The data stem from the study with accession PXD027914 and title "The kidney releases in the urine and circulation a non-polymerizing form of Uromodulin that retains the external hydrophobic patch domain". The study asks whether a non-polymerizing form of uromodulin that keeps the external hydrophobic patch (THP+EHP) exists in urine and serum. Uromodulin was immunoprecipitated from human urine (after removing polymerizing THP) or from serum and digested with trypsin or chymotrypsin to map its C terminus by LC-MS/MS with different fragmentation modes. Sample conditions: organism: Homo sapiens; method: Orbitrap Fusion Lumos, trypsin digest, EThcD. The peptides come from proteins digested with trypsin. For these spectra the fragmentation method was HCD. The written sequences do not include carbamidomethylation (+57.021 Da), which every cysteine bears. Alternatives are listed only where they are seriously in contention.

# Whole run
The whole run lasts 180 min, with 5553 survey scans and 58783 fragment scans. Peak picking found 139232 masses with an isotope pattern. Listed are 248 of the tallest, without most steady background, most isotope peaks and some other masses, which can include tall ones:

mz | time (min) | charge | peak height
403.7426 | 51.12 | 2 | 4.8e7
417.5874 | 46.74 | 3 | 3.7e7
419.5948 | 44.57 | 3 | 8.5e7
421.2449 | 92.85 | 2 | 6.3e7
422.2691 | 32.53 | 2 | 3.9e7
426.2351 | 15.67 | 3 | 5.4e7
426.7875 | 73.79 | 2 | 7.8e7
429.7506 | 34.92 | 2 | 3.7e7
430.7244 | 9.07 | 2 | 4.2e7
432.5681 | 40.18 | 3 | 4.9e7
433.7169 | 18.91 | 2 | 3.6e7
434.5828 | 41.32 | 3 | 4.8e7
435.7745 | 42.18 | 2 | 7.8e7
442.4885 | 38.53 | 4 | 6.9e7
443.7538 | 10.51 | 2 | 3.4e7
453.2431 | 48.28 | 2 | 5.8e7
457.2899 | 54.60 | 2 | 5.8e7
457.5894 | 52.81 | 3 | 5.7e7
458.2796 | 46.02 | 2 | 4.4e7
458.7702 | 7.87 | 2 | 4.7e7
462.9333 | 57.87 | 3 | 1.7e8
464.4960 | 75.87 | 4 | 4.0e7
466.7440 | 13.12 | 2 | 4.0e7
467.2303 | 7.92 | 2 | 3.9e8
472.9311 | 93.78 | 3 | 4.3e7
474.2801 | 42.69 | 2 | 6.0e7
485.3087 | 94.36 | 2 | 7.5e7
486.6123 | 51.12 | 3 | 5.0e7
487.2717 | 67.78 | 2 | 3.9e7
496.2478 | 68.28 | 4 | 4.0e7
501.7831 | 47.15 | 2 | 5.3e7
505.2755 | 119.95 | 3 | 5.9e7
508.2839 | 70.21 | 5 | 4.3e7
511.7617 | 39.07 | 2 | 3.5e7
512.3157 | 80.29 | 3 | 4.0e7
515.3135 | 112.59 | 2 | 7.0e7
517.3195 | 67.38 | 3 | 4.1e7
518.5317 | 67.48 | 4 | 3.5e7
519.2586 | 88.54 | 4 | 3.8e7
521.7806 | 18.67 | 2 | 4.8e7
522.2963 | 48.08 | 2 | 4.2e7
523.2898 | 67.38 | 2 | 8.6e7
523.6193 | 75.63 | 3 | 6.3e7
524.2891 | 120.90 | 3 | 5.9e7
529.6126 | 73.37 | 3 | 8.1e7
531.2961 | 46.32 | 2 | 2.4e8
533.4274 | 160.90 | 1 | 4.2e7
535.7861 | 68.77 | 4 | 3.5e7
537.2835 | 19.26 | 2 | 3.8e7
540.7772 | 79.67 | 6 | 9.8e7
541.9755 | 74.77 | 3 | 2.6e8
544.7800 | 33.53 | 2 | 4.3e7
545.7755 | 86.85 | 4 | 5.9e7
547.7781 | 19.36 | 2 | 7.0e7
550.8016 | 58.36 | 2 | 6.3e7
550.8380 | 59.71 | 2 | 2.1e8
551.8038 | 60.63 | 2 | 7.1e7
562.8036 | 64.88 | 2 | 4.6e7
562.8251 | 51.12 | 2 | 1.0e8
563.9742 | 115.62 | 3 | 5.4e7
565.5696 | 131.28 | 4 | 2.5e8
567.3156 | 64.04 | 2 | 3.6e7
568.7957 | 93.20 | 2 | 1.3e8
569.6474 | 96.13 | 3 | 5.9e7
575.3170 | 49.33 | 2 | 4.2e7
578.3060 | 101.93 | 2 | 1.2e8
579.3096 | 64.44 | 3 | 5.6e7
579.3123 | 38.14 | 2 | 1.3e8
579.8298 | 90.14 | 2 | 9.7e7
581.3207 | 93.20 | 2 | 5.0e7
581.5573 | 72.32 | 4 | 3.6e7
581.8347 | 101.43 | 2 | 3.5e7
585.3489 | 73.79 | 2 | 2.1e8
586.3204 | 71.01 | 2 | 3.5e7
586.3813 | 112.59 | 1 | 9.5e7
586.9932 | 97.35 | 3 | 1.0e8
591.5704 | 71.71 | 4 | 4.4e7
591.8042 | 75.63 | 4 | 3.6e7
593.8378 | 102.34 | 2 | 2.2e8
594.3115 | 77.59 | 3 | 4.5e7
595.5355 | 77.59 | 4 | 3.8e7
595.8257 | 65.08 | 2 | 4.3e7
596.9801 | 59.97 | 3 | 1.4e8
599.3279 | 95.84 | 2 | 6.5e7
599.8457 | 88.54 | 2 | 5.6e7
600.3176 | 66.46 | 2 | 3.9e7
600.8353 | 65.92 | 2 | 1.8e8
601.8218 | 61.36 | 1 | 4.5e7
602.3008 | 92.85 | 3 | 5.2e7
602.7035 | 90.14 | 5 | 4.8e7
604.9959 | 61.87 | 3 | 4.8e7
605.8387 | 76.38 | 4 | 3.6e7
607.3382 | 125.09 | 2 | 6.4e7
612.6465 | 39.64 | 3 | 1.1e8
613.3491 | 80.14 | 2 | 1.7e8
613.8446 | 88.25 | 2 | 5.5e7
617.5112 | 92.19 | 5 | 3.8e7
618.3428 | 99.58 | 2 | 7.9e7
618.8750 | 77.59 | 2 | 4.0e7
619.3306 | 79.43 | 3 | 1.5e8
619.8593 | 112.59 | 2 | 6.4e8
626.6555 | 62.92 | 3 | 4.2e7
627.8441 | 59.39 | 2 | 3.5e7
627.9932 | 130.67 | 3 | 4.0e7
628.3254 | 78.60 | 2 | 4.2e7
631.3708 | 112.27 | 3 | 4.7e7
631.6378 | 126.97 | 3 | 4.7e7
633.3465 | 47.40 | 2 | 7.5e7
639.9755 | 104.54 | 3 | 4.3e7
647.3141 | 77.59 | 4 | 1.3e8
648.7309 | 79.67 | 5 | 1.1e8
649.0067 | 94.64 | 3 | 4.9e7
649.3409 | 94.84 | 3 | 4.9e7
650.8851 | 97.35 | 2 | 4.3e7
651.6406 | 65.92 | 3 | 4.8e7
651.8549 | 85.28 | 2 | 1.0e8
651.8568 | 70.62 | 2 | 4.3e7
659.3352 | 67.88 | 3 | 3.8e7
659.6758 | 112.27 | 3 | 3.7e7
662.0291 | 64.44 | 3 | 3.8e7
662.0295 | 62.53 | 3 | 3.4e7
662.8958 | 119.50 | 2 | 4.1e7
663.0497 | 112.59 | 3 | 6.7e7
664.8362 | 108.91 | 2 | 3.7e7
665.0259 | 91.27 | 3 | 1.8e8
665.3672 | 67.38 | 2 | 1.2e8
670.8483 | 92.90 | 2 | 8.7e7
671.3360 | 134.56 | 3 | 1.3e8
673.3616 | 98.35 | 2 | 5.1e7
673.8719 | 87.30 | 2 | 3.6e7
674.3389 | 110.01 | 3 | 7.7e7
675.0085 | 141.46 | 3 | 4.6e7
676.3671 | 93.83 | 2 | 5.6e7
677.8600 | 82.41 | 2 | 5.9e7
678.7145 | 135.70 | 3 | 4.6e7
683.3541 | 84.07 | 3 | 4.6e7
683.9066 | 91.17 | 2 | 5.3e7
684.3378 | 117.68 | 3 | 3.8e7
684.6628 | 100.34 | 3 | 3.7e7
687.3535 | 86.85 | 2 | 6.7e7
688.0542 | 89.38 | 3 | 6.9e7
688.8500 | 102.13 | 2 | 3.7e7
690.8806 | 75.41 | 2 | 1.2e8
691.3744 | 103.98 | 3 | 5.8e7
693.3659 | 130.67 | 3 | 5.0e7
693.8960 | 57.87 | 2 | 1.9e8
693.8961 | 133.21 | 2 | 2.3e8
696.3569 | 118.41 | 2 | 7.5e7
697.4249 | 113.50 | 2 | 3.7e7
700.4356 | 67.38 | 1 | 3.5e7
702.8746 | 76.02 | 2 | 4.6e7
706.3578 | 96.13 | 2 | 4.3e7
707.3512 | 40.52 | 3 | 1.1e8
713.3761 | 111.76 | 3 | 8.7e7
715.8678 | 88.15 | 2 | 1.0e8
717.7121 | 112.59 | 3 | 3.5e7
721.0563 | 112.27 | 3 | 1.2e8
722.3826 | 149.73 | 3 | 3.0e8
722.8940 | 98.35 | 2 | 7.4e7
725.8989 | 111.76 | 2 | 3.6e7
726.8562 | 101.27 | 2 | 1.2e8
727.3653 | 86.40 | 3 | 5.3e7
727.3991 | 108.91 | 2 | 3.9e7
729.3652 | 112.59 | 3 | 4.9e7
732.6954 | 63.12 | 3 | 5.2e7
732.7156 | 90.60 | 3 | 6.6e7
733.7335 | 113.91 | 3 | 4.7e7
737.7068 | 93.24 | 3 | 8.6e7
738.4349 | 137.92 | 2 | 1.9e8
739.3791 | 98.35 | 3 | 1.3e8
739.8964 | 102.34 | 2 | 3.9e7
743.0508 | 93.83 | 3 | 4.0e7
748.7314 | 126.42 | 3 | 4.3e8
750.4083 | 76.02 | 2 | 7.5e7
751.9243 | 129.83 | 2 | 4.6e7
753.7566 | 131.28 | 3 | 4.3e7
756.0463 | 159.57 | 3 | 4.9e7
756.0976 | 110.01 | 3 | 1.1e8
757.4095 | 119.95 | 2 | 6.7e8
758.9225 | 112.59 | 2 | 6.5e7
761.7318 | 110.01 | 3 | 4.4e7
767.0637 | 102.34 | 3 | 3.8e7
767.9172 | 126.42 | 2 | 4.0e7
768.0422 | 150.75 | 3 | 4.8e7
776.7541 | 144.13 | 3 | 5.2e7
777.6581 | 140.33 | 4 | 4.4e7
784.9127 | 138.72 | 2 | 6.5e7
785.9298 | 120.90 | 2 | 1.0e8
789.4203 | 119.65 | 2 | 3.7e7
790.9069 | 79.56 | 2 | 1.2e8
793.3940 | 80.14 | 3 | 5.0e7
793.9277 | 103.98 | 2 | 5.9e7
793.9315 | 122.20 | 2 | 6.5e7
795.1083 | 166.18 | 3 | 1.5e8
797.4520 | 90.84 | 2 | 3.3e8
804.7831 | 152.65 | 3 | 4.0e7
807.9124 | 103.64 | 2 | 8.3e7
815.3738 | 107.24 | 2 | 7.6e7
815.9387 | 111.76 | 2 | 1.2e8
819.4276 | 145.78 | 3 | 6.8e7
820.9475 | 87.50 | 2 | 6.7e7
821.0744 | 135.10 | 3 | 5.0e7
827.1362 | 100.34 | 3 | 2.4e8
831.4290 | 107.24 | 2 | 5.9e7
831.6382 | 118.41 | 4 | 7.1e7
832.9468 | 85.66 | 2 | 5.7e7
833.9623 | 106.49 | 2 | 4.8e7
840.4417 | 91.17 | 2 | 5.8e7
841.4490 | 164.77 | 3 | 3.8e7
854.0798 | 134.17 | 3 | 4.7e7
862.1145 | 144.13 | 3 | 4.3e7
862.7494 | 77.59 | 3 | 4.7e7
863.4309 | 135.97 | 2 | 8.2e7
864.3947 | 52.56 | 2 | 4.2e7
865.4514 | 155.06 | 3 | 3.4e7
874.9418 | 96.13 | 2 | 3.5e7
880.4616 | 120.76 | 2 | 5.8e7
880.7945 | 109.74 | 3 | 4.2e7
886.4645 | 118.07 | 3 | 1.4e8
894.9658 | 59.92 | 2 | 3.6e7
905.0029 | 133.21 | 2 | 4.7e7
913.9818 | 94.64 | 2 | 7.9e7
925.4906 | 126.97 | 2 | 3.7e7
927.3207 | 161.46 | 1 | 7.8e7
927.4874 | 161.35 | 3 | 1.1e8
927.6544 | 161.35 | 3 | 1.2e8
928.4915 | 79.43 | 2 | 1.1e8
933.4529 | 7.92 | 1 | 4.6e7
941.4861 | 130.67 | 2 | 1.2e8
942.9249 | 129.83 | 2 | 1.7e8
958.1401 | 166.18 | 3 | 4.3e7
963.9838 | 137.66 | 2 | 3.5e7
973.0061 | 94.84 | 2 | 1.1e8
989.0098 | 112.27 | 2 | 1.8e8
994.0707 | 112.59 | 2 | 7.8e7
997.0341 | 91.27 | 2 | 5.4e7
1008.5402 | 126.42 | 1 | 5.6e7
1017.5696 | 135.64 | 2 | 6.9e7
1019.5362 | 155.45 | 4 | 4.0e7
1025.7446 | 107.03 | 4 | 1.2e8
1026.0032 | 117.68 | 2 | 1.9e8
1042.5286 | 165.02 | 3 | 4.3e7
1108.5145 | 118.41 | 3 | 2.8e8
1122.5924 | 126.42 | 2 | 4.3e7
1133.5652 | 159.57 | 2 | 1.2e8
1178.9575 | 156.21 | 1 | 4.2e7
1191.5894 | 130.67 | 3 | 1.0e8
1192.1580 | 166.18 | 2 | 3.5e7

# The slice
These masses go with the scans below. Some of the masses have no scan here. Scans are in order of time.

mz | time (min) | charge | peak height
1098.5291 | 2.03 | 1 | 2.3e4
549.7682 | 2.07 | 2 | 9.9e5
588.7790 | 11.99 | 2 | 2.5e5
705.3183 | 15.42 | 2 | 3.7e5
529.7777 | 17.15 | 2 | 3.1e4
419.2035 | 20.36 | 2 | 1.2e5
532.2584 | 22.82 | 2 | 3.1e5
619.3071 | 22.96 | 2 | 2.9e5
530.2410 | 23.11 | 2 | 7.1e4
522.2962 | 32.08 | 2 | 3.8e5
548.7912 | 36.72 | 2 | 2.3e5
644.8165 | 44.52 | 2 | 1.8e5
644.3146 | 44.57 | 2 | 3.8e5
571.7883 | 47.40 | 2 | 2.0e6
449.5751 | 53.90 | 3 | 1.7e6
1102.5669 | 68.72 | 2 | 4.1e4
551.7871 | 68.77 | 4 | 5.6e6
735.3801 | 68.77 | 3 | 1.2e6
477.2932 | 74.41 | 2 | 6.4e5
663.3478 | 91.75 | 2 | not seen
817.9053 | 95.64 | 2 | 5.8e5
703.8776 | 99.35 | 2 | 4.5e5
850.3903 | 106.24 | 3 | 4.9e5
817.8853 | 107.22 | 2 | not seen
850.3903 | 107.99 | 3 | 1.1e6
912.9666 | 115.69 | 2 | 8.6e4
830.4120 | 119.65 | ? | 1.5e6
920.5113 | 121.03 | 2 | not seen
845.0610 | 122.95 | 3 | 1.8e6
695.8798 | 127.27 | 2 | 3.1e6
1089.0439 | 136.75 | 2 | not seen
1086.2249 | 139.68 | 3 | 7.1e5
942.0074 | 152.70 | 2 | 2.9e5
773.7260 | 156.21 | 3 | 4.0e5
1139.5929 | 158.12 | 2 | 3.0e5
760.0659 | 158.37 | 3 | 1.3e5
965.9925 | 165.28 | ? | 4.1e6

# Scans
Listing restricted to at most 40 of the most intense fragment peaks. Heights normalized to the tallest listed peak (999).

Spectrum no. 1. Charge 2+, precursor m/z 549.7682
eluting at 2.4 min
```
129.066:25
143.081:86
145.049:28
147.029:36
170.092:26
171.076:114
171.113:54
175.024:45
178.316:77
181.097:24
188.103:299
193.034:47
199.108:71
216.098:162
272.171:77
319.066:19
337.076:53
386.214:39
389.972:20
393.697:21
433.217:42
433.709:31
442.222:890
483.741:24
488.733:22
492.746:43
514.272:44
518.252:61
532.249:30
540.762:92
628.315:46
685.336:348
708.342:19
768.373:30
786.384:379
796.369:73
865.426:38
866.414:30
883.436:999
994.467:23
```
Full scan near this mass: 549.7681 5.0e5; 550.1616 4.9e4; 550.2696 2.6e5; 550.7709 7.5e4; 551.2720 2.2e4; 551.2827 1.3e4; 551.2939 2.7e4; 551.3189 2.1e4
Putative peptide: NTPTGNQNPR, probability 0.99
Peak labels: 171.113 is internal-TP-CO, 181.097 is internal-TP-H2O, 188.103 is a(2), 199.108 is internal-TP, 216.098 is b(2), 272.171 is y(2), 386.214 is y(3), 393.697 is y(7) 2+, 433.217 is y(8)-H2O 2+, 433.709 is y(8)-NH3 2+, 442.222 is y(8) 2+, 483.741 is y(9)-H2O 2+, 492.746 is y(9) 2+, 514.272 is y(4), 540.762 is precursor-H2O 2+, 628.315 is y(5), 685.336 is y(6), 768.373 is y(7)-H2O, 786.384 is y(7), 865.426 is y(8)-H2O, 866.414 is y(8)-NH3, 883.436 is y(8)

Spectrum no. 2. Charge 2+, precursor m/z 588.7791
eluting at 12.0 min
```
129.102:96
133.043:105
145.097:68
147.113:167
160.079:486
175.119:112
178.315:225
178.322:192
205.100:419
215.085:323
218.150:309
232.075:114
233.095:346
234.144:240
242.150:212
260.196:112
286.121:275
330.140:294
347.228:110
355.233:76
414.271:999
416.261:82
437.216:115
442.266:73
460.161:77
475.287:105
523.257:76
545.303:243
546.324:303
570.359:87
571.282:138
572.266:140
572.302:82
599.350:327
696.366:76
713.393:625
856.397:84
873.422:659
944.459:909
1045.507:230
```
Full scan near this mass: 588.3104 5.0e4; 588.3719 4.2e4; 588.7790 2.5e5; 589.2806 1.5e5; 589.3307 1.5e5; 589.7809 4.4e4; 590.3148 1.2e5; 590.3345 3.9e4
Putative peptide: MTACNGQPVAK, probability 0.99
Peak labels: 129.102 is y(1)-H2O, 133.043 is immonium C(cam), 147.113 is y(1), 205.100 is a(2), 215.085 is b(2)-H2O, 218.150 is y(2), 232.075 is internal-AC, 233.095 is b(2), 286.121 is b(3)-H2O, 414.271 is y(4), 437.216 is y(8) 2+, 460.161 is internal-CNGQ, 523.257 is y(10) 2+, 599.350 is y(6), 696.366 is y(7)-NH3, 713.393 is y(7), 856.397 is y(8)-NH3, 873.422 is y(8), 944.459 is y(9), 1045.507 is y(10)

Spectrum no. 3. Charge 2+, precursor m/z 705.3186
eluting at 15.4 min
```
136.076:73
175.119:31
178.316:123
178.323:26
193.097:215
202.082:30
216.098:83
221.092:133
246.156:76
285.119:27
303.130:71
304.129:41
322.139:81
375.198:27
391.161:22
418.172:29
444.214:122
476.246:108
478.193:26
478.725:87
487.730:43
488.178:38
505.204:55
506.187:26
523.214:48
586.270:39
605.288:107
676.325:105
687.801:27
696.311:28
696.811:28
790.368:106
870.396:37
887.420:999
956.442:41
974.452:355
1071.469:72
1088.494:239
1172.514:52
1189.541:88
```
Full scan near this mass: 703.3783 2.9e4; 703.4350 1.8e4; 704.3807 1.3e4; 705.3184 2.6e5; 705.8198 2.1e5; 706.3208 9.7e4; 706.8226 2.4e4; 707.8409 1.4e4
Putative peptide: GYTNSPNAETEAR, probability 0.99
Peak labels: 136.076 is immonium Y, 175.119 is y(1), 193.097 is a(2), 202.082 is internal-NS, 216.098 is internal-TN, 221.092 is b(2), 246.156 is y(2), 285.119 is internal-TNS-H2O, 303.130 is internal-TNS, 304.129 is b(3)-H2O, 322.139 is b(3), 375.198 is y(3), 418.172 is b(4)-H2O, 444.214 is y(8) 2+, 476.246 is y(4), 478.725 is y(9)-H2O 2+, 487.730 is y(9) 2+, 505.204 is b(5)-H2O, 506.187 is b(5)-NH3, 523.214 is b(5), 586.270 is y(11)-H2O 2+, 605.288 is y(5), 676.325 is y(6), 696.311 is precursor-H2O 2+, 696.811 is precursor-H2O 2+ isotope, 790.368 is y(7), 870.396 is y(8)-NH3, 887.420 is y(8), 956.442 is y(9)-H2O, 974.452 is y(9), 1071.469 is y(10)-NH3, 1088.494 is y(10), 1172.514 is y(11)-NH3, 1189.541 is y(11)

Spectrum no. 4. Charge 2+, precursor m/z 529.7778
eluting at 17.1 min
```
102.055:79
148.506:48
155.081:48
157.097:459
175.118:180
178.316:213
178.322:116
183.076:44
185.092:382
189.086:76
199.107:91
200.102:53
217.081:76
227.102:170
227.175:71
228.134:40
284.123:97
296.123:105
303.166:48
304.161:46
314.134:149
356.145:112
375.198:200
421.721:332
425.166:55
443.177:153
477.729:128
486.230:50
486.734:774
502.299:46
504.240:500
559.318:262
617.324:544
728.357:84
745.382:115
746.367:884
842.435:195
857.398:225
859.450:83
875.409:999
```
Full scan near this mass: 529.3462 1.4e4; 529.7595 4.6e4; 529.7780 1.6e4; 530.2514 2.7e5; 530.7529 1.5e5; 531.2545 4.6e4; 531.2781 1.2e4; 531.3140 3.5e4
Putative peptide: QAILEEAER, probability 0.65; alternatively QAIELEAER, probability 0.30
Peak labels for the leading candidate: 102.055 is immonium E, 175.118 is y(1), 183.076 is b(2)-NH3, 200.102 is b(2), 304.161 is y(2), 375.198 is y(3), 486.230 is y(4)-H2O, 504.240 is y(4), 728.357 is y(6)-H2O, 746.367 is y(6), 859.450 is y(7)

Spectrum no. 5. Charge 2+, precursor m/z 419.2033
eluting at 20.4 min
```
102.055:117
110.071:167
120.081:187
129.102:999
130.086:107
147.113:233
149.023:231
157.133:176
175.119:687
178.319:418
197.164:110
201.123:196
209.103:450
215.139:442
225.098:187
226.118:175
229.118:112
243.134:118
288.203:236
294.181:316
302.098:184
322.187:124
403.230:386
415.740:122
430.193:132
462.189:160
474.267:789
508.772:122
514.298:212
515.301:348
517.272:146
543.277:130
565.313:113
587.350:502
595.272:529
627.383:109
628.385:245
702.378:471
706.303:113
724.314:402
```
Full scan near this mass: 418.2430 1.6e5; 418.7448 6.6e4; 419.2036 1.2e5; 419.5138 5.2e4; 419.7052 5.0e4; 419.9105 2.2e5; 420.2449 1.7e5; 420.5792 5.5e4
Putative peptide: LEGDEFK, probability 0.85; alternatively LEFEGDK, probability 0.10
Peak labels for the leading candidate: 102.055 is immonium E, 120.081 is immonium F, 129.102 is y(1)-H2O, 130.086 is y(1)-NH3, 147.113 is y(1), 215.139 is a(2), 243.134 is b(2), 294.181 is y(2), 302.098 is internal-EGD, 595.272 is y(5), 706.303 is y(6)-H2O, 724.314 is y(6)
Likely also present: KLADKDLALDR/3 at m/z 419.91, with 175.119 is y(1), 403.230 is y(3), 474.267 is y(4), 587.350 is y(5), 702.378 is y(6)

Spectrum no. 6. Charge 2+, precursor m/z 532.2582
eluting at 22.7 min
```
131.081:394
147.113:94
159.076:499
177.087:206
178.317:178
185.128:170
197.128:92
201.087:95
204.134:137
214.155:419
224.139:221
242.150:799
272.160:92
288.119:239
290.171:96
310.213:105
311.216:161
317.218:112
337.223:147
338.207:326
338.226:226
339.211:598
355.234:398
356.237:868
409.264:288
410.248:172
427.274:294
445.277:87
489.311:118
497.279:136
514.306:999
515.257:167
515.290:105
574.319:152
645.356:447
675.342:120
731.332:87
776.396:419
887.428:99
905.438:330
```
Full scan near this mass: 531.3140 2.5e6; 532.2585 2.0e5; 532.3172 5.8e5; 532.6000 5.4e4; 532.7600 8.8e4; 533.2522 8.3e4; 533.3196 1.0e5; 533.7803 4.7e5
Putative peptide: SAEMAEQLGK, probability 0.99
Peak labels: 131.081 is a(2), 147.113 is y(1), 159.076 is b(2), 204.134 is y(2), 288.119 is b(3), 317.218 is y(3), 445.277 is y(4), 574.319 is y(5), 645.356 is y(6), 776.396 is y(7), 887.428 is y(8)-H2O, 905.438 is y(8)

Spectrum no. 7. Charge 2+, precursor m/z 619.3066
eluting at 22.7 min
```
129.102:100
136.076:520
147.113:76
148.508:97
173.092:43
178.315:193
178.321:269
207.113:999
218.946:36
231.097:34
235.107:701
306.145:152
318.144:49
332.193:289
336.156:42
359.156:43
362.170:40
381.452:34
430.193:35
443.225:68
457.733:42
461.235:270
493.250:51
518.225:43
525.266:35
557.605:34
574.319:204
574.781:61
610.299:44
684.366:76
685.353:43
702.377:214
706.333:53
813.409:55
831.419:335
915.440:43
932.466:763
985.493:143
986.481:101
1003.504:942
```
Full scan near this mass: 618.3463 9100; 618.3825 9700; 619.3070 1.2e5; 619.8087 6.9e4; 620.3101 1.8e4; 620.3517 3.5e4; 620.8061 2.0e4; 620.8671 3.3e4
Putative peptide: AYATEQIEGQK, probability 0.99
Peak labels: 129.102 is y(1)-H2O, 136.076 is immonium Y, 147.113 is y(1), 173.092 is internal-AT, 207.113 is a(2), 231.097 is internal-TE, 235.107 is b(2), 306.145 is b(3), 318.144 is internal-YAT-H2O, 332.193 is y(3), 336.156 is internal-YAT, 359.156 is internal-TEQ, 430.193 is internal-ATEQ, 443.225 is y(4)-H2O, 457.733 is y(8)-H2O 2+, 461.235 is y(4), 493.250 is y(9)-H2O 2+, 518.225 is b(5)-H2O, 574.319 is y(5), 574.781 is y(10)-H2O 2+, 610.299 is precursor-H2O 2+, 684.366 is y(6)-H2O, 685.353 is y(6)-NH3, 702.377 is y(6), 813.409 is y(7)-H2O, 831.419 is y(7), 915.440 is y(8)-NH3, 932.466 is y(8), 985.493 is y(9)-H2O, 986.481 is y(9)-NH3, 1003.504 is y(9)

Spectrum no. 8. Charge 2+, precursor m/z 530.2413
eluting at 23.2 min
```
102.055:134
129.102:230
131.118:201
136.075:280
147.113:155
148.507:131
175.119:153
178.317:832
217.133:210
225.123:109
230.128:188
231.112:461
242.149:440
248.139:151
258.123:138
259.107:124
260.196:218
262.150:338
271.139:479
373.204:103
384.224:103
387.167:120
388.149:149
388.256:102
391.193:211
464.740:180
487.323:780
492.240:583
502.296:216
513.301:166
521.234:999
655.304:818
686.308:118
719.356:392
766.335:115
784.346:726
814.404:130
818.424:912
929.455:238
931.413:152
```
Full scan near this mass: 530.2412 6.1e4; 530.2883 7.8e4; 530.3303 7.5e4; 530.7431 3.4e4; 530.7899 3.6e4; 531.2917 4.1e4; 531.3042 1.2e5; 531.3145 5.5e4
Putative peptide: QFEYTESR, probability 0.99
Peak labels: 102.055 is immonium E, 136.075 is immonium Y, 175.119 is y(1), 248.139 is a(2), 258.123 is b(2)-H2O, 259.107 is b(2)-NH3, 262.150 is y(2), 387.167 is b(3)-H2O, 388.149 is b(3)-NH3, 391.193 is y(3), 492.240 is y(4), 521.234 is precursor-H2O 2+, 655.304 is y(5), 766.335 is y(6)-H2O, 784.346 is y(6), 931.413 is y(7)

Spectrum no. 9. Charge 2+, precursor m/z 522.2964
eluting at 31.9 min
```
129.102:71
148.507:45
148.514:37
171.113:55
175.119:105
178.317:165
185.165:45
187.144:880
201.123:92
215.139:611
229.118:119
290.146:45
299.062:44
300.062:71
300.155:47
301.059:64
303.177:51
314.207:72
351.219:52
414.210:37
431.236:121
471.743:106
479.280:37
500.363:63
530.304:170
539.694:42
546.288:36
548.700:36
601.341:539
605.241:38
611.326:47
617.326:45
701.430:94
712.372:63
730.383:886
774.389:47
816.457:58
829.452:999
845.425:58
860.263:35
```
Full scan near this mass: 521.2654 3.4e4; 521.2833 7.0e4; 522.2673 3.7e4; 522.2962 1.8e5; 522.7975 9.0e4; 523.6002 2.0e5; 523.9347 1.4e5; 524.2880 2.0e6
Putative peptide: TLVEAVQQR, probability 0.99
Peak labels: 171.113 is internal-AV, 175.119 is y(1), 187.144 is a(2), 201.123 is internal-VE-CO, 215.139 is b(2), 229.118 is internal-VE, 300.155 is internal-VEA, 303.177 is y(2), 314.207 is b(3), 414.210 is y(3)-NH3, 431.236 is y(3), 530.304 is y(4), 601.341 is y(5), 712.372 is y(6)-H2O, 730.383 is y(6), 829.452 is y(7)

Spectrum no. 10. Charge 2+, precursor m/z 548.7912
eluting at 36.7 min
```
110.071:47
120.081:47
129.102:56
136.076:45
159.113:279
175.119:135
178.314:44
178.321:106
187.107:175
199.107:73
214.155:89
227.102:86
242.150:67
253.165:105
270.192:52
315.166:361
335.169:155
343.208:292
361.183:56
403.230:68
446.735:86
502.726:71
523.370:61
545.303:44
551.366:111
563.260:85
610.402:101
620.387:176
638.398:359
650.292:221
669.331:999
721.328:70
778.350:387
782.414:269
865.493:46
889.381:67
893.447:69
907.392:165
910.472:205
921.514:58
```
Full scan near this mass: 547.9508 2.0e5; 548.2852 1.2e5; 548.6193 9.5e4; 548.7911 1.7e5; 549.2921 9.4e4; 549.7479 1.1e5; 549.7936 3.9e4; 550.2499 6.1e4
Putative peptide: unidentified

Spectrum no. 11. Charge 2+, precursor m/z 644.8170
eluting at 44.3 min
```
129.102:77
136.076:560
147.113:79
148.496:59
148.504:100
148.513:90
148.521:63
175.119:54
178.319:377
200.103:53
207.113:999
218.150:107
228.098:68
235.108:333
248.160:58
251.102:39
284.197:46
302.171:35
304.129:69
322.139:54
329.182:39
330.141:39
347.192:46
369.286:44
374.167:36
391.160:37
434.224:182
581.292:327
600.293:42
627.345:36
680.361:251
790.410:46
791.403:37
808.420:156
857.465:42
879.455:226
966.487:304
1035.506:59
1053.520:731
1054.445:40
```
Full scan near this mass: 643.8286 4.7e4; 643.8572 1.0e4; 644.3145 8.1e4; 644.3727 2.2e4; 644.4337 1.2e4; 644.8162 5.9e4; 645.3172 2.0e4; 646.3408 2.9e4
Putative peptide: AYSSAQVFSEAK with an M+1 precursor, probability 0.99
Peak labels: 129.102 is y(1)-H2O, 136.076 is immonium Y, 147.113 is y(1), 200.103 is internal-AQ, 207.113 is a(2), 218.150 is y(2), 235.108 is b(2), 251.102 is internal-YS, 304.129 is b(3)-H2O, 322.139 is b(3), 329.182 is y(3)-H2O, 347.192 is y(3), 374.167 is internal-SSAQ, 391.160 is b(4)-H2O, 434.224 is y(4), 581.292 is y(5), 680.361 is y(6), 790.410 is y(7)-H2O, 808.420 is y(7), 879.455 is y(8), 966.487 is y(9), 1035.506 is y(10)-H2O, 1053.520 is y(10)

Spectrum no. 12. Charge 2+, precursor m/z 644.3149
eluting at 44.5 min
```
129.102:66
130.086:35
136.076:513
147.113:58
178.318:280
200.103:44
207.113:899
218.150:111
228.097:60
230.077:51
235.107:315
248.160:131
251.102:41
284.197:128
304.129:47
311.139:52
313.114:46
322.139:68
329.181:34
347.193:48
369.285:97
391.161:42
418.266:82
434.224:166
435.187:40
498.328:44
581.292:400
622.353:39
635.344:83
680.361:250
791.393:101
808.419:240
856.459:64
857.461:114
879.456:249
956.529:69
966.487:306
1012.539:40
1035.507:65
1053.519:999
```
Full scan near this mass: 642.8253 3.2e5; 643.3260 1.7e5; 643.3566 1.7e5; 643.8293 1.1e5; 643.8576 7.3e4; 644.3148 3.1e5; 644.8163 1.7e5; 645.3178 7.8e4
Putative peptide: AYSSAQVFSEAK, probability 0.99
Peak labels: 129.102 is y(1)-H2O, 130.086 is y(1)-NH3, 136.076 is immonium Y, 147.113 is y(1), 200.103 is internal-AQ, 207.113 is a(2), 218.150 is y(2), 235.107 is b(2), 251.102 is internal-YS, 304.129 is b(3)-H2O, 322.139 is b(3), 329.181 is y(3)-H2O, 347.193 is y(3), 391.161 is b(4)-H2O, 434.224 is y(4), 435.187 is internal-FSEA, 581.292 is y(5), 680.361 is y(6), 791.393 is y(7)-NH3, 808.419 is y(7), 879.456 is y(8), 966.487 is y(9), 1035.507 is y(10)-H2O, 1053.519 is y(10)

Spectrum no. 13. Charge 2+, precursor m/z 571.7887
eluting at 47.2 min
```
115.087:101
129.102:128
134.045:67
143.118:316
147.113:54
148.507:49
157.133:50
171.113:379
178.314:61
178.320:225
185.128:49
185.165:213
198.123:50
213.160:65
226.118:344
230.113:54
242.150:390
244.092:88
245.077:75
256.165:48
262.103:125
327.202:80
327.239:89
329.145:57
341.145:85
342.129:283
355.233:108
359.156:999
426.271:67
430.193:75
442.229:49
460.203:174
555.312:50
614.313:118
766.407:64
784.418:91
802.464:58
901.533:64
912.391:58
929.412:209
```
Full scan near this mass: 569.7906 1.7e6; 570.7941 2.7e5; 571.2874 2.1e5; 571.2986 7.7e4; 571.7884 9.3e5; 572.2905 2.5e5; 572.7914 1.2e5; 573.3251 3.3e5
Putative peptide: AVALAEQTPQD, probability 0.99
Peak labels: 134.045 is y(1), 143.118 is a(2), 157.133 is internal-AL-CO, 171.113 is b(2), 185.128 is internal-AL, 198.123 is internal-PQ-CO, 226.118 is internal-PQ, 230.113 is internal-QT, 242.150 is b(3), 244.092 is y(2)-H2O, 245.077 is y(2)-NH3, 256.165 is internal-ALA, 262.103 is y(2), 327.239 is a(4), 329.145 is internal-AEQ, 341.145 is y(3)-H2O, 342.129 is y(3)-NH3, 355.233 is b(4), 359.156 is y(3), 426.271 is b(5), 430.193 is internal-AEQT, 442.229 is internal-LAEQ, 460.203 is y(4), 555.312 is b(6), 766.407 is b(8)-H2O, 784.418 is b(8)

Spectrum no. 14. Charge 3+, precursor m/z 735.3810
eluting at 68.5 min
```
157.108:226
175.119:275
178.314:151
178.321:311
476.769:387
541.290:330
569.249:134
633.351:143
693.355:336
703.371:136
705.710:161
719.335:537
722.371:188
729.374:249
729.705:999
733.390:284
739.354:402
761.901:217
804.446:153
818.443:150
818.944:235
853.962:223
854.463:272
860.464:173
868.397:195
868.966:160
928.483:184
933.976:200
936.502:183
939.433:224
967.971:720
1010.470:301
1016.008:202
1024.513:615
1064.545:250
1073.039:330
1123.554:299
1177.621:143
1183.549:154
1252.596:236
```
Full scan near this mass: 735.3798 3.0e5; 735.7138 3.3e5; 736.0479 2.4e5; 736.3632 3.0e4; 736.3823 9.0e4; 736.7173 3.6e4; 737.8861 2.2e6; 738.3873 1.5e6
Putative peptide: RLPLGGSRDEIAAEGIACYR, probability 0.99
Peak labels: 157.108 is y(1)-H2O, 175.119 is y(1), 476.769 is b(9) 2+, 541.290 is b(10) 2+, 569.249 is y(4), 633.351 is b(12) 2+, 729.374 is precursor-H2O 3+, 729.705 is precursor-NH3 3+, 733.390 is b(14) 2+, 739.354 is y(6), 761.901 is b(15) 2+, 818.443 is b(16) 2+, 818.944 is b(16) 2+ isotope, 853.962 is b(17) 2+, 854.463 is b(17) 2+ isotope, 868.397 is y(7), 933.976 is b(18) 2+, 939.433 is y(8), 967.971 is y(18) 2+, 1010.470 is y(9), 1016.008 is y(19)-NH3 2+, 1024.513 is y(19) 2+, 1064.545 is b(10)-NH3, 1123.554 is y(10), 1177.621 is b(11)-NH3, 1252.596 is y(11)

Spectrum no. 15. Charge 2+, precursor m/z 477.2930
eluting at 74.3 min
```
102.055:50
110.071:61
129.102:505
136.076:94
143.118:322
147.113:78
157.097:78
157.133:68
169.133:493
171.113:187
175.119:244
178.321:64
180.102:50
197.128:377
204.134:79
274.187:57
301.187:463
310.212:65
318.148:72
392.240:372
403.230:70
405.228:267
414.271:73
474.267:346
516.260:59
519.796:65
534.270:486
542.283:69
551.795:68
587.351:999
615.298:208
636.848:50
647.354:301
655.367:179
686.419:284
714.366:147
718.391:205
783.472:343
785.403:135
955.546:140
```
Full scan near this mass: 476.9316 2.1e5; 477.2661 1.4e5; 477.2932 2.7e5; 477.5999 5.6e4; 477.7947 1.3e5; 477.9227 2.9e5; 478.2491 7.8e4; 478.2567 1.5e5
Putative peptide: GLPVIAIDR, probability 0.99
Peak labels: 143.118 is a(2), 171.113 is b(2), 175.119 is y(1), 310.212 is internal-LPV, 392.240 is y(7) 2+, 403.230 is y(3), 474.267 is y(4), 587.351 is y(5), 686.419 is y(6), 783.472 is y(7)
Likely also present: KLDEEVALEMVR/3 at m/z 477.92, with 274.187 is y(2), 405.228 is y(3), 534.270 is y(4), 615.298 is b(5), 647.354 is y(5), 714.366 is b(6), 718.391 is y(6), 785.403 is b(7)

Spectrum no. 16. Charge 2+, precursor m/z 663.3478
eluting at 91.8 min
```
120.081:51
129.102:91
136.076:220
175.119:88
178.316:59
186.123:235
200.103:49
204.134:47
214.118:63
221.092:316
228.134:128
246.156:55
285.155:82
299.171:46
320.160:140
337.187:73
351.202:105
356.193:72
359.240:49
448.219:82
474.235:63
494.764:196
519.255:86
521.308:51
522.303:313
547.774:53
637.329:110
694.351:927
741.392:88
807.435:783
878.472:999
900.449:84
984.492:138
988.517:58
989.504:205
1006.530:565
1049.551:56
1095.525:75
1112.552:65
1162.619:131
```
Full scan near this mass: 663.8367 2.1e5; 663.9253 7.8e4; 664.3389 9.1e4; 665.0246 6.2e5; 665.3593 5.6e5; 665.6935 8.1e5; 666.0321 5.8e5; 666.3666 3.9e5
Putative peptide: YGVQALGDYLAR, probability 0.99
Peak labels: 136.076 is immonium Y, 175.119 is y(1), 200.103 is internal-QA, 221.092 is b(2), 228.134 is internal-VQ, 246.156 is y(2), 285.155 is internal-GVQ, 299.171 is internal-VQA, 320.160 is b(3), 356.193 is internal-GVQA, 359.240 is y(3), 448.219 is b(4), 494.764 is y(9)-H2O 2+, 519.255 is b(5), 522.303 is y(4), 637.329 is y(5), 694.351 is y(6), 807.435 is y(7), 878.472 is y(8), 988.517 is y(9)-H2O, 989.504 is y(9)-NH3, 1006.530 is y(9), 1162.619 is y(11)

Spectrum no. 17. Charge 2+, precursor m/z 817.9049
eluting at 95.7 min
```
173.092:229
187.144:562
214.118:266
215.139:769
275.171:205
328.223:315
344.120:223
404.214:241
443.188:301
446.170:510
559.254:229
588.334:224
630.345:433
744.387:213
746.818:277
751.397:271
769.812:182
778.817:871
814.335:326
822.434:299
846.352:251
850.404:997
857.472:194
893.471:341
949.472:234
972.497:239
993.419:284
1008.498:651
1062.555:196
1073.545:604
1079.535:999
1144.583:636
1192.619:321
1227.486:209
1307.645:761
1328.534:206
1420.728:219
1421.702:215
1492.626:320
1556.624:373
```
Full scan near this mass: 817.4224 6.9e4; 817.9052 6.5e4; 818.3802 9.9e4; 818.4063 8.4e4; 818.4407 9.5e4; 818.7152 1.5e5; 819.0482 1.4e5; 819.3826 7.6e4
Putative peptide: VNNDLADAAYALEAGK, probability 0.95
Peak labels: 214.118 is b(2), 275.171 is y(3), 344.120 is internal-NND, 404.214 is y(4), 443.188 is b(4), 588.334 is y(6), 751.397 is y(7), 822.434 is y(8), 893.471 is y(9), 1008.498 is y(10), 1079.535 is y(11), 1192.619 is y(12), 1307.645 is y(13)
Likely also present: TAIEQLGIAPMTSM[Oxidation]FSCGTHER/3 at m/z 818.38, with 173.092 is b(2), 846.352 is y(7), 993.419 is y(8), 1227.486 is y(10), 1328.534 is y(11), 1556.624 is y(13)

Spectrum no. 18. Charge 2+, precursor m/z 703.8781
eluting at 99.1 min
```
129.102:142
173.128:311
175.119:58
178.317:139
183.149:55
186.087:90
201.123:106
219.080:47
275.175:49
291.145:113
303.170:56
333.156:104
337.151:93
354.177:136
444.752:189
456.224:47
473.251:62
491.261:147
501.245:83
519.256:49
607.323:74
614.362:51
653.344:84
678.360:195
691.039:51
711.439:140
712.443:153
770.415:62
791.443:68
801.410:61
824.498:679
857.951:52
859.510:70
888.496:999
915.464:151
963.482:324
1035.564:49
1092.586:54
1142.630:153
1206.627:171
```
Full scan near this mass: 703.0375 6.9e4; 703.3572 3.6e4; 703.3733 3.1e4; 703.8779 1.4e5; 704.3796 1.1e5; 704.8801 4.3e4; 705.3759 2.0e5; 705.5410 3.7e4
Putative peptide: SLGGGFPIAAM[Oxidation]LTR, probability 0.99
Peak labels: 173.128 is a(2), 175.119 is y(1), 201.123 is b(2), 219.080 is internal-AM[Oxidation], 354.177 is b(5)-H2O, 444.752 is y(8) 2+, 491.261 is a(6), 501.245 is b(6)-H2O, 519.256 is b(6), 607.323 is y(5), 614.362 is y(6)-CH4SO, 678.360 is y(6), 791.443 is y(7), 824.498 is y(8)-CH4SO, 888.496 is y(8), 1035.564 is y(9), 1092.586 is y(10), 1142.630 is y(12)-CH4SO, 1206.627 is y(12)

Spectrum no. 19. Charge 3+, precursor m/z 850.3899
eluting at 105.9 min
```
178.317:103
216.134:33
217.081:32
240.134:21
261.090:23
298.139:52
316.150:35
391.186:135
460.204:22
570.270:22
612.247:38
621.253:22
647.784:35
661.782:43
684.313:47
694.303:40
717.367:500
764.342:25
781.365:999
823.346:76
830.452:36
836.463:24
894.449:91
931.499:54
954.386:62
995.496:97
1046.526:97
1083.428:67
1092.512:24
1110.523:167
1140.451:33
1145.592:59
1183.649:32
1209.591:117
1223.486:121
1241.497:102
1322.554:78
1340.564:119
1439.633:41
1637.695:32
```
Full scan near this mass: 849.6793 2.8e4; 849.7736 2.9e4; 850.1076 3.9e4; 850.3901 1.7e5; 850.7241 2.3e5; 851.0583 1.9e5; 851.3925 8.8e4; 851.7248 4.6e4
Putative peptide: SKEDSFEMEGTVVDTLPNTM[Oxidation]FR, probability 0.99
Peak labels: 216.134 is b(2), 217.081 is internal-DT, 261.090 is internal-EM, 298.139 is internal-VDT-H2O, 316.150 is internal-VDT, 391.186 is y(6) 2+, 460.204 is b(4), 570.270 is y(4), 612.247 is b(11)-H2O 2+, 621.253 is b(11) 2+, 661.782 is b(12)-H2O 2+, 684.313 is y(5), 694.303 is b(6), 717.367 is y(6)-CH4SO, 764.342 is y(6)-NH3, 781.365 is y(6), 823.346 is b(7), 830.452 is y(7)-CH4SO, 894.449 is y(7), 931.499 is y(8)-CH4SO, 954.386 is b(8), 995.496 is y(8), 1046.526 is y(9)-CH4SO, 1083.428 is b(9), 1092.512 is y(9)-H2O, 1110.523 is y(9), 1140.451 is b(10), 1145.592 is y(10)-CH4SO, 1209.591 is y(10), 1223.486 is b(11)-H2O, 1241.497 is b(11), 1322.554 is b(12)-H2O, 1340.564 is b(12), 1439.633 is b(13), 1637.695 is b(15)-H2O

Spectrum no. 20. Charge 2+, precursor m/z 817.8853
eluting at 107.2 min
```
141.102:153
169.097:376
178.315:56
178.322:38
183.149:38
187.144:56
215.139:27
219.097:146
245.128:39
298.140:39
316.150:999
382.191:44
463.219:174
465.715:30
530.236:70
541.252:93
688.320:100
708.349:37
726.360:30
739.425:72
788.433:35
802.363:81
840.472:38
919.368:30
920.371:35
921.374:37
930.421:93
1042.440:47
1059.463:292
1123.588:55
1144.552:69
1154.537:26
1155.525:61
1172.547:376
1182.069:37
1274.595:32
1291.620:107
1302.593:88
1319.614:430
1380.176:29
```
Putative peptide: AHGFQFNQELFPAE, probability 0.99
Peak labels: 141.102 is internal-PA-CO, 169.097 is internal-PA, 219.097 is y(2), 245.128 is internal-FP, 298.140 is y(3)-H2O, 316.150 is y(3), 463.219 is y(4), 465.715 is b(8) 2+, 530.236 is b(9) 2+, 541.252 is b(5), 688.320 is b(6), 802.363 is b(7), 930.421 is b(8), 1042.440 is b(9)-NH3, 1059.463 is b(9), 1144.552 is a(10), 1154.537 is b(10)-H2O, 1155.525 is b(10)-NH3, 1172.547 is b(10), 1291.620 is a(11), 1302.593 is b(11)-NH3, 1319.614 is b(11)

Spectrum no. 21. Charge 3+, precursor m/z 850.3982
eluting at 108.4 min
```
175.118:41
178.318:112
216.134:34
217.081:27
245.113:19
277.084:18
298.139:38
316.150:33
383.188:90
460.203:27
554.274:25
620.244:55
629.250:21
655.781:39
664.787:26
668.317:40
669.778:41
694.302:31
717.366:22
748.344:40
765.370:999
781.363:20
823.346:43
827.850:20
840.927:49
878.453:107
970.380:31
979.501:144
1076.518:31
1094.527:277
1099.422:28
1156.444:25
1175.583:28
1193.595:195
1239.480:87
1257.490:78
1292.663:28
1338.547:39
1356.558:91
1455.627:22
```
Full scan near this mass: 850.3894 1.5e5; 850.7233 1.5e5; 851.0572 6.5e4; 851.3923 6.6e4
The same precursor as scan 19, but 3 min later. A modification may sit on another residue here, which would move the fragments between the two sites. The peaks in common include scan 19's b(2), b(4), b(6) and b(7).
Putative peptide: SKEDSFEM[Oxidation]EGTVVDTLPNTMFR, probability 0.90
Peak labels: 175.118 is y(1), 216.134 is b(2), 217.081 is internal-DT, 277.084 is internal-EM[Oxidation], 298.139 is internal-VDT-H2O, 316.150 is internal-VDT, 383.188 is y(6) 2+, 460.203 is b(4), 554.274 is y(4), 620.244 is b(11)-H2O 2+, 629.250 is b(11) 2+, 668.317 is y(5), 669.778 is b(12)-H2O 2+, 694.302 is b(6), 748.344 is y(6)-NH3, 765.370 is y(6), 823.346 is b(7), 878.453 is y(7), 970.380 is b(8), 979.501 is y(8), 1076.518 is y(9)-H2O, 1094.527 is y(9), 1099.422 is b(9), 1156.444 is b(10), 1175.583 is y(10)-H2O, 1193.595 is y(10), 1239.480 is b(11)-H2O, 1257.490 is b(11), 1292.663 is y(11), 1338.547 is b(12)-H2O, 1356.558 is b(12), 1455.627 is b(13)

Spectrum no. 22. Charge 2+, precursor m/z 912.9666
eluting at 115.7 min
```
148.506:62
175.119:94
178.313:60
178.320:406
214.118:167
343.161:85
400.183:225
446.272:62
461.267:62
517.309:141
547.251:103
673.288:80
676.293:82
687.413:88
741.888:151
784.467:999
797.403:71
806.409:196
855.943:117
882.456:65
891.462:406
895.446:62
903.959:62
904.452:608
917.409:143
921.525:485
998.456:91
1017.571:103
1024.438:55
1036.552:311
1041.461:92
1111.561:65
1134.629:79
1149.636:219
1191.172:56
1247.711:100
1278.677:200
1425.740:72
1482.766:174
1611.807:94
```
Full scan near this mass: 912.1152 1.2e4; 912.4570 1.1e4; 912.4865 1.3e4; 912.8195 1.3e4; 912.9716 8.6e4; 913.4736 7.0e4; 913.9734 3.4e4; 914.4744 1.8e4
Putative peptide: [Carbamyl]-AVEGFELDHPGIAGTLR, probability 0.80
Peak labels: 175.119 is y(1), 214.118 is b(2), 343.161 is b(3), 400.183 is b(4), 446.272 is y(4), 461.267 is y(9) 2+, 517.309 is y(5), 547.251 is b(5), 676.293 is b(6), 687.413 is y(7), 741.888 is y(14) 2+, 784.467 is y(8), 797.403 is y(15)-H2O 2+, 806.409 is y(15) 2+, 855.943 is y(16) 2+, 903.959 is precursor-H2O 2+, 904.452 is precursor-NH3 2+, 921.525 is y(9), 1036.552 is y(10), 1041.461 is b(9), 1149.636 is y(11), 1278.677 is y(12), 1425.740 is y(13), 1482.766 is y(14), 1611.807 is y(15)

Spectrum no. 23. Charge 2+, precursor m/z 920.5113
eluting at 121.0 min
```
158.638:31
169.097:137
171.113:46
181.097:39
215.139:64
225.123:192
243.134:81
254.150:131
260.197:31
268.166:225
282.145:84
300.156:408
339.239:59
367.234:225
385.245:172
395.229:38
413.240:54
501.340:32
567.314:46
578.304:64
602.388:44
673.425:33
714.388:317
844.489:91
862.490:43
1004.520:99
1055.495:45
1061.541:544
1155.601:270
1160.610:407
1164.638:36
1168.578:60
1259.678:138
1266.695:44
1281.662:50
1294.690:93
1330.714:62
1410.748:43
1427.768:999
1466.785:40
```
Putative peptide: ELGIPAVVGCGNATQLLK, probability 0.90
Peak labels: 169.097 is internal-PA, 171.113 is internal-LG, 215.139 is a(2), 225.123 is b(2)-H2O, 243.134 is b(2), 260.197 is y(2), 268.166 is internal-GIP, 282.145 is b(3)-H2O, 300.156 is b(3), 367.234 is internal-PAVV, 385.245 is a(4), 395.229 is b(4)-H2O, 413.240 is b(4), 501.340 is y(4), 602.388 is y(5), 673.425 is y(6), 714.388 is y(14) 2+, 844.489 is y(8), 1004.520 is y(9), 1061.541 is y(10), 1160.610 is y(11), 1259.678 is y(12), 1330.714 is y(13), 1410.748 is y(14)-NH3, 1427.768 is y(14)

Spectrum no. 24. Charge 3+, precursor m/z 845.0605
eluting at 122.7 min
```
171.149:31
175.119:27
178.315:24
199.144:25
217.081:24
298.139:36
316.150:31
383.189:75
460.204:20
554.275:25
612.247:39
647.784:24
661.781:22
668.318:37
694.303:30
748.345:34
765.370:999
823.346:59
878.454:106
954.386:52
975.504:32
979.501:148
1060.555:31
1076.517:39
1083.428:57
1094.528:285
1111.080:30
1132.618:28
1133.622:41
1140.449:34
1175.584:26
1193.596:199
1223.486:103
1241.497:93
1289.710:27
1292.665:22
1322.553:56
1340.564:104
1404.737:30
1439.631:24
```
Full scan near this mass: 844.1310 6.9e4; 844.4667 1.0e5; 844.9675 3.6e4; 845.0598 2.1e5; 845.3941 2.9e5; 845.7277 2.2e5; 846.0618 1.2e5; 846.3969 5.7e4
Compared with scan 19, this peptide measures about 15.99 Da lighter. The peaks in common include scan 19's b(6), b(7), b(8), b(9), b(10), b(11), b(12) and b(13). Moved by the same mass, divided by the ion's charge: that scan's y(4) to 554.275, y(5) to 668.318, y(6) to 765.370, y(6) 2+ to 383.189, y(7) to 878.454.
Putative peptide: SKEDSFEMEGTVVDTLPNTMFR, probability 0.99
Peak labels: 171.149 is internal-VV-CO, 175.119 is y(1), 199.144 is internal-VV, 217.081 is internal-DT, 298.139 is internal-VDT-H2O, 316.150 is internal-VDT, 383.189 is y(6) 2+, 460.204 is b(4), 554.275 is y(4), 612.247 is b(11)-H2O 2+, 661.781 is b(12)-H2O 2+, 668.318 is y(5), 694.303 is b(6), 748.345 is y(6)-NH3, 765.370 is y(6), 823.346 is b(7), 878.454 is y(7), 954.386 is b(8), 979.501 is y(8), 1076.517 is y(9)-H2O, 1083.428 is b(9), 1094.528 is y(9), 1140.449 is b(10), 1175.584 is y(10)-H2O, 1193.596 is y(10), 1223.486 is b(11)-H2O, 1241.497 is b(11), 1292.665 is y(11), 1322.553 is b(12)-H2O, 1340.564 is b(12), 1439.631 is b(13)

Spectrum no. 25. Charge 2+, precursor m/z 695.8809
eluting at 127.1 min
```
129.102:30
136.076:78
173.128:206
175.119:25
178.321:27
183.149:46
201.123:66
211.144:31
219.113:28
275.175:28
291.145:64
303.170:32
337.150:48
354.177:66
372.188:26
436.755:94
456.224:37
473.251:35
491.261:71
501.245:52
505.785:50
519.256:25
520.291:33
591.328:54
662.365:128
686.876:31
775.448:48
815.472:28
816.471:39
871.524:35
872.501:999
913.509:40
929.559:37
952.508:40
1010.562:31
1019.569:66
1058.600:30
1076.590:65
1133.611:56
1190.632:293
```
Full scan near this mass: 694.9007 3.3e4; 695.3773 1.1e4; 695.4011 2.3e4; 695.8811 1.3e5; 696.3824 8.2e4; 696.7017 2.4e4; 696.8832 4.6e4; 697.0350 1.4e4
Against scan 18, this peptide measures about 15.99 Da lighter. Shared peaks include scan 18's b(2), b(6) and y(1). Shifted by that mass, divided by the ion's charge: scan 18's y(5) to 591.328, y(6) to 662.365, y(7) to 775.448, y(8) to 872.501, y(8) 2+ to 436.755.
Putative peptide: SLGGGFPIAAMLTR, probability 0.99
Peak labels: 173.128 is a(2), 175.119 is y(1), 183.149 is internal-PI-CO, 201.123 is b(2), 211.144 is internal-PI, 354.177 is b(5)-H2O, 372.188 is b(5), 436.755 is y(8) 2+, 491.261 is a(6), 501.245 is b(6)-H2O, 519.256 is b(6), 520.291 is y(4), 591.328 is y(5), 662.365 is y(6), 686.876 is precursor-H2O 2+, 775.448 is y(7), 872.501 is y(8), 1019.569 is y(9), 1076.590 is y(10), 1133.611 is y(11), 1190.632 is y(12)

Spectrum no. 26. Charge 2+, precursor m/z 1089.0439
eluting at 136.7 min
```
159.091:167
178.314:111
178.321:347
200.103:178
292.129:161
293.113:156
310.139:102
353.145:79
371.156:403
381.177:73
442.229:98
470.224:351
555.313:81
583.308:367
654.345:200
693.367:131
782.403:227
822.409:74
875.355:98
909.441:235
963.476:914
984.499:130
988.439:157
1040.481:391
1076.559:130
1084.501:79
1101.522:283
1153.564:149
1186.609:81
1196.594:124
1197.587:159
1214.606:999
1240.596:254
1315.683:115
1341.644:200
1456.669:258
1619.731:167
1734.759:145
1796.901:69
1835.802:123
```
Putative peptide: MVDDNGKDLLLPGTDVIAQY, probability 0.90
Peak labels: 292.129 is y(2)-H2O, 293.113 is y(2)-NH3, 310.139 is y(2), 371.156 is internal-PGTD, 381.177 is y(3), 470.224 is internal-PGTDV, 583.308 is internal-PGTDVI, 875.355 is b(8), 963.476 is y(9), 988.439 is b(9), 1076.559 is y(10), 1084.501 is b(10)-NH3, 1101.522 is b(10), 1186.609 is a(11), 1196.594 is b(11)-H2O, 1197.587 is b(11)-NH3, 1214.606 is b(11), 1796.901 is b(17)

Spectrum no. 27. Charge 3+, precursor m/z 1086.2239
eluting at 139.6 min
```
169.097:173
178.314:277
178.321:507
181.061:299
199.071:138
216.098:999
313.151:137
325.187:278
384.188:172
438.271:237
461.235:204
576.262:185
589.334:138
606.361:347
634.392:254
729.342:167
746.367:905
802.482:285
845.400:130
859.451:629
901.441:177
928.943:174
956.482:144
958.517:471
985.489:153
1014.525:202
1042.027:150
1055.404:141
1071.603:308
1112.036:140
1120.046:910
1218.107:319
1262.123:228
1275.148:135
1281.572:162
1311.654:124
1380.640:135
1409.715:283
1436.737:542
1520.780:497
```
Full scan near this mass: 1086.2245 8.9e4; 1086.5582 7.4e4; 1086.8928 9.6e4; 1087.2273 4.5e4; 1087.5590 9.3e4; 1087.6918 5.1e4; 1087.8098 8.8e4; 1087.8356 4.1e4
Putative peptide: SQPAPLNLPVPPHNYESDDIIVIGLDKENA with an M+1 precursor, probability 0.90
Peak labels: 169.097 is internal-PA, 199.071 is b(2)-NH3, 216.098 is b(2), 313.151 is b(3), 325.187 is internal-PLN, 384.188 is b(4), 438.271 is internal-PLNL, 461.235 is y(4), 576.262 is y(5), 606.361 is internal-PAPLNL, 634.392 is internal-PLNLPV, 729.342 is y(7)-NH3, 746.367 is y(7), 859.451 is y(8), 958.517 is y(9), 1071.603 is y(10), 1120.046 is y(20) 2+, 1218.107 is y(22) 2+, 1275.148 is b(24)-H2O 2+, 1436.737 is y(26) 2+, 1520.780 is y(28) 2+

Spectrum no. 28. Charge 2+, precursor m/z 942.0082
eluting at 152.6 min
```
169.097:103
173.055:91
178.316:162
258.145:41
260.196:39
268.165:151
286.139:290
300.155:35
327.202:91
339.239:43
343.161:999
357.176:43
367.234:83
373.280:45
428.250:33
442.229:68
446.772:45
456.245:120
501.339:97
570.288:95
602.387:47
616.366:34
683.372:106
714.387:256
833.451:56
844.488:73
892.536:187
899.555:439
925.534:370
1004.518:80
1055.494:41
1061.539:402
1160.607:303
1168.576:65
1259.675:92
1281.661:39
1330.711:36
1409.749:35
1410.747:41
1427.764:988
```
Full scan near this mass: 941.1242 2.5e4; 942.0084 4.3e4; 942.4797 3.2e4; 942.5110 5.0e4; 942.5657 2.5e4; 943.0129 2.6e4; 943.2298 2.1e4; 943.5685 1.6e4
Against scan 23, this peptide measures about 42.99 Da heavier. The peaks in common include scan 23's y(8), y(9), y(10), y(11), y(12), y(13), y(14) and y(14) 2+. Shifted by that mass: scan 23's b(4) to 456.245.
Putative peptide: [Carbamyl]-ELGIPAVVGCGNATQLLK, probability 0.90
Peak labels: 169.097 is internal-PA, 173.055 is b(1), 258.145 is a(2), 260.196 is y(2), 268.165 is internal-GIP, 286.139 is b(2), 327.202 is internal-AVVG, 343.161 is b(3), 367.234 is internal-PAVV, 373.280 is y(3), 428.250 is a(4), 456.245 is b(4), 501.339 is y(4), 602.387 is y(5), 714.387 is y(14) 2+, 844.488 is y(8), 1004.518 is y(9), 1061.539 is y(10), 1160.607 is y(11), 1259.675 is y(12), 1330.711 is y(13), 1409.749 is y(14)-H2O, 1410.747 is y(14)-NH3, 1427.764 is y(14)

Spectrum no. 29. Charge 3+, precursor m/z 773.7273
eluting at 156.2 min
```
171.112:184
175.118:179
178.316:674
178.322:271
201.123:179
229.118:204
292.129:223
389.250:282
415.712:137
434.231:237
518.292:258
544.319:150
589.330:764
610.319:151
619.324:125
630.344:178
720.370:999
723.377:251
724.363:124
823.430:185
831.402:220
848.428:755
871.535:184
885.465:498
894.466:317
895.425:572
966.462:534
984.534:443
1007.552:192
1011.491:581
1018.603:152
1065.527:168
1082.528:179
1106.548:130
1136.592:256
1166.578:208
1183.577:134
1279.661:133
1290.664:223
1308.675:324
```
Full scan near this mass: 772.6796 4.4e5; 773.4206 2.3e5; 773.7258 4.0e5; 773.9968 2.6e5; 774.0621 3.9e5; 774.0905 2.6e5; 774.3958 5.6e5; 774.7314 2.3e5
Putative peptide: IDTGSLHVALETAYQMAETRI, probability 0.99
Peak labels: 171.112 is internal-VA, 201.123 is a(2), 229.118 is b(2), 292.129 is internal-YQ, 389.250 is y(3), 415.712 is y(7)-H2O 2+, 518.292 is y(4), 589.330 is y(5), 610.319 is b(12)-H2O 2+, 619.324 is b(12) 2+, 720.370 is y(6), 724.363 is b(7), 823.430 is b(8), 831.402 is y(7)-NH3, 848.428 is y(7), 894.466 is b(9), 1007.552 is b(10), 1011.491 is y(8), 1082.528 is y(9), 1136.592 is b(11), 1183.577 is y(10), 1290.664 is b(13)-H2O, 1308.675 is b(13)

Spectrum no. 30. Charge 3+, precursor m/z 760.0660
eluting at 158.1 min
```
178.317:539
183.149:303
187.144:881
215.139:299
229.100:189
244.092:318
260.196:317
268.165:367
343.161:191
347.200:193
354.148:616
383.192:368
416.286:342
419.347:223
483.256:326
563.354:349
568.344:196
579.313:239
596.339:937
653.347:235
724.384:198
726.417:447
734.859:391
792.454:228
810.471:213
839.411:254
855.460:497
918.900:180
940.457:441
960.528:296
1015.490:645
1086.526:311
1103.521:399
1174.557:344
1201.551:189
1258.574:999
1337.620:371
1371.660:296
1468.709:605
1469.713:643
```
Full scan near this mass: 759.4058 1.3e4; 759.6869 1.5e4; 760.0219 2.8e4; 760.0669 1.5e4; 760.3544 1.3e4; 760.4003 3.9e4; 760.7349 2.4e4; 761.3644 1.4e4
Putative peptide: TLPAVTNLPIGDACEYFGVLK, probability 0.98
Peak labels: 187.144 is a(2), 215.139 is b(2), 244.092 is internal-GDA, 260.196 is y(2), 268.165 is internal-PAV, 383.192 is internal-PIGD, 416.286 is y(4), 483.256 is internal-PAVTN, 563.354 is y(5), 596.339 is internal-PAVTNL, 726.417 is y(6), 734.859 is y(13) 2+, 792.454 is b(8)-H2O, 810.471 is b(8), 839.411 is y(15)-H2O 2+, 855.460 is y(7), 1015.490 is y(8), 1086.526 is y(9), 1201.551 is y(10), 1258.574 is y(11), 1371.660 is y(12), 1468.709 is y(13), 1469.713 is y(13) isotope

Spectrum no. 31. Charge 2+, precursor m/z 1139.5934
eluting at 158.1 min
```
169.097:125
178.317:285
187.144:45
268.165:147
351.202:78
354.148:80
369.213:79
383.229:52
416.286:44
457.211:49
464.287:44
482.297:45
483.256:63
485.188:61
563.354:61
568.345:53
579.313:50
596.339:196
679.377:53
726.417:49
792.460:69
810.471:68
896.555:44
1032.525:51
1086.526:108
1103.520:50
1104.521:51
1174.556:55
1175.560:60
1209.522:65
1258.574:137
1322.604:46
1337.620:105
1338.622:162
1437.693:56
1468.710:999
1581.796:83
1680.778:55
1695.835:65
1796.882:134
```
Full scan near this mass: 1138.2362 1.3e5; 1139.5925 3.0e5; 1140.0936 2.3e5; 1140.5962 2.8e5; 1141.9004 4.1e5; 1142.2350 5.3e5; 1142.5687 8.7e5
The same neutral mass as scan 30, at another charge and at about the same time. Recurring here: that scan's b(8), y(4), y(5), y(6), y(9), y(11) and y(13).
Putative peptide: TLPAVTNLPIGDACEYFGVLK, probability 0.99
Peak labels: 169.097 is internal-PA, 187.144 is a(2), 268.165 is internal-PAV, 369.213 is internal-PAVT, 383.229 is b(4), 416.286 is y(4), 464.287 is b(5)-H2O, 482.297 is b(5), 483.256 is internal-PAVTN, 563.354 is y(5), 596.339 is internal-PAVTNL, 679.377 is b(7)-H2O, 726.417 is y(6), 792.460 is b(8)-H2O, 810.471 is b(8), 1032.525 is y(19) 2+, 1086.526 is y(9), 1258.574 is y(11), 1468.710 is y(13), 1581.796 is y(14), 1695.835 is y(15), 1796.882 is y(16)

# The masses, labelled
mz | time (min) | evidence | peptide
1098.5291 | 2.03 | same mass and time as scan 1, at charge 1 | NTPTGNQNPR
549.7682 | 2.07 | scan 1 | NTPTGNQNPR
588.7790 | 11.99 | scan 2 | MTACNGQPVAK
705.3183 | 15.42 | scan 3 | GYTNSPNAETEAR
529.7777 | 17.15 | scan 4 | QAILEEAER (uncertain)
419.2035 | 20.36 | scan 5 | LEGDEFK
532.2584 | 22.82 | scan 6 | SAEMAEQLGK
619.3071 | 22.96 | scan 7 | AYATEQIEGQK
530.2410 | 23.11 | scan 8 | QFEYTESR
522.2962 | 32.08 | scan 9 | TLVEAVQQR
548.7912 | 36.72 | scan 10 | unlabelled
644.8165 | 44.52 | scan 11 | AYSSAQVFSEAK with an M+1 precursor
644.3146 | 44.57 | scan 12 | AYSSAQVFSEAK
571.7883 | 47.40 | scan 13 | AVALAEQTPQD
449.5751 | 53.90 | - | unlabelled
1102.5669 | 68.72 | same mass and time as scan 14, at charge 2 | RLPLGGSRDEIAAEGIACYR
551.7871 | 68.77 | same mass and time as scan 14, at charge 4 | RLPLGGSRDEIAAEGIACYR
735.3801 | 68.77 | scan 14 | RLPLGGSRDEIAAEGIACYR
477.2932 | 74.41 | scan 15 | GLPVIAIDR
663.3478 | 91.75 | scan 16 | YGVQALGDYLAR
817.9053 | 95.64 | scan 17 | VNNDLADAAYALEAGK
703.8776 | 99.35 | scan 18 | SLGGGFPIAAM[Oxidation]LTR
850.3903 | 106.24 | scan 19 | SKEDSFEMEGTVVDTLPNTM[Oxidation]FR
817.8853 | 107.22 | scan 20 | AHGFQFNQELFPAE
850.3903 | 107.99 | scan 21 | SKEDSFEM[Oxidation]EGTVVDTLPNTMFR
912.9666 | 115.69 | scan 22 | [Carbamyl]-AVEGFELDHPGIAGTLR (uncertain)
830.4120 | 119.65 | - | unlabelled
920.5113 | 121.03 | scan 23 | ELGIPAVVGCGNATQLLK
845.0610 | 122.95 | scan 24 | SKEDSFEMEGTVVDTLPNTMFR
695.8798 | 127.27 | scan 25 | SLGGGFPIAAMLTR
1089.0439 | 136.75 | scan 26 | MVDDNGKDLLLPGTDVIAQY
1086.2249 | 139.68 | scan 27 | SQPAPLNLPVPPHNYESDDIIVIGLDKENA with an M+1 precursor
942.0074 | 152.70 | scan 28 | [Carbamyl]-ELGIPAVVGCGNATQLLK
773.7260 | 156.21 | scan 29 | IDTGSLHVALETAYQMAETRI
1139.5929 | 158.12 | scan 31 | TLPAVTNLPIGDACEYFGVLK
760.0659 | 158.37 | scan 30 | TLPAVTNLPIGDACEYFGVLK
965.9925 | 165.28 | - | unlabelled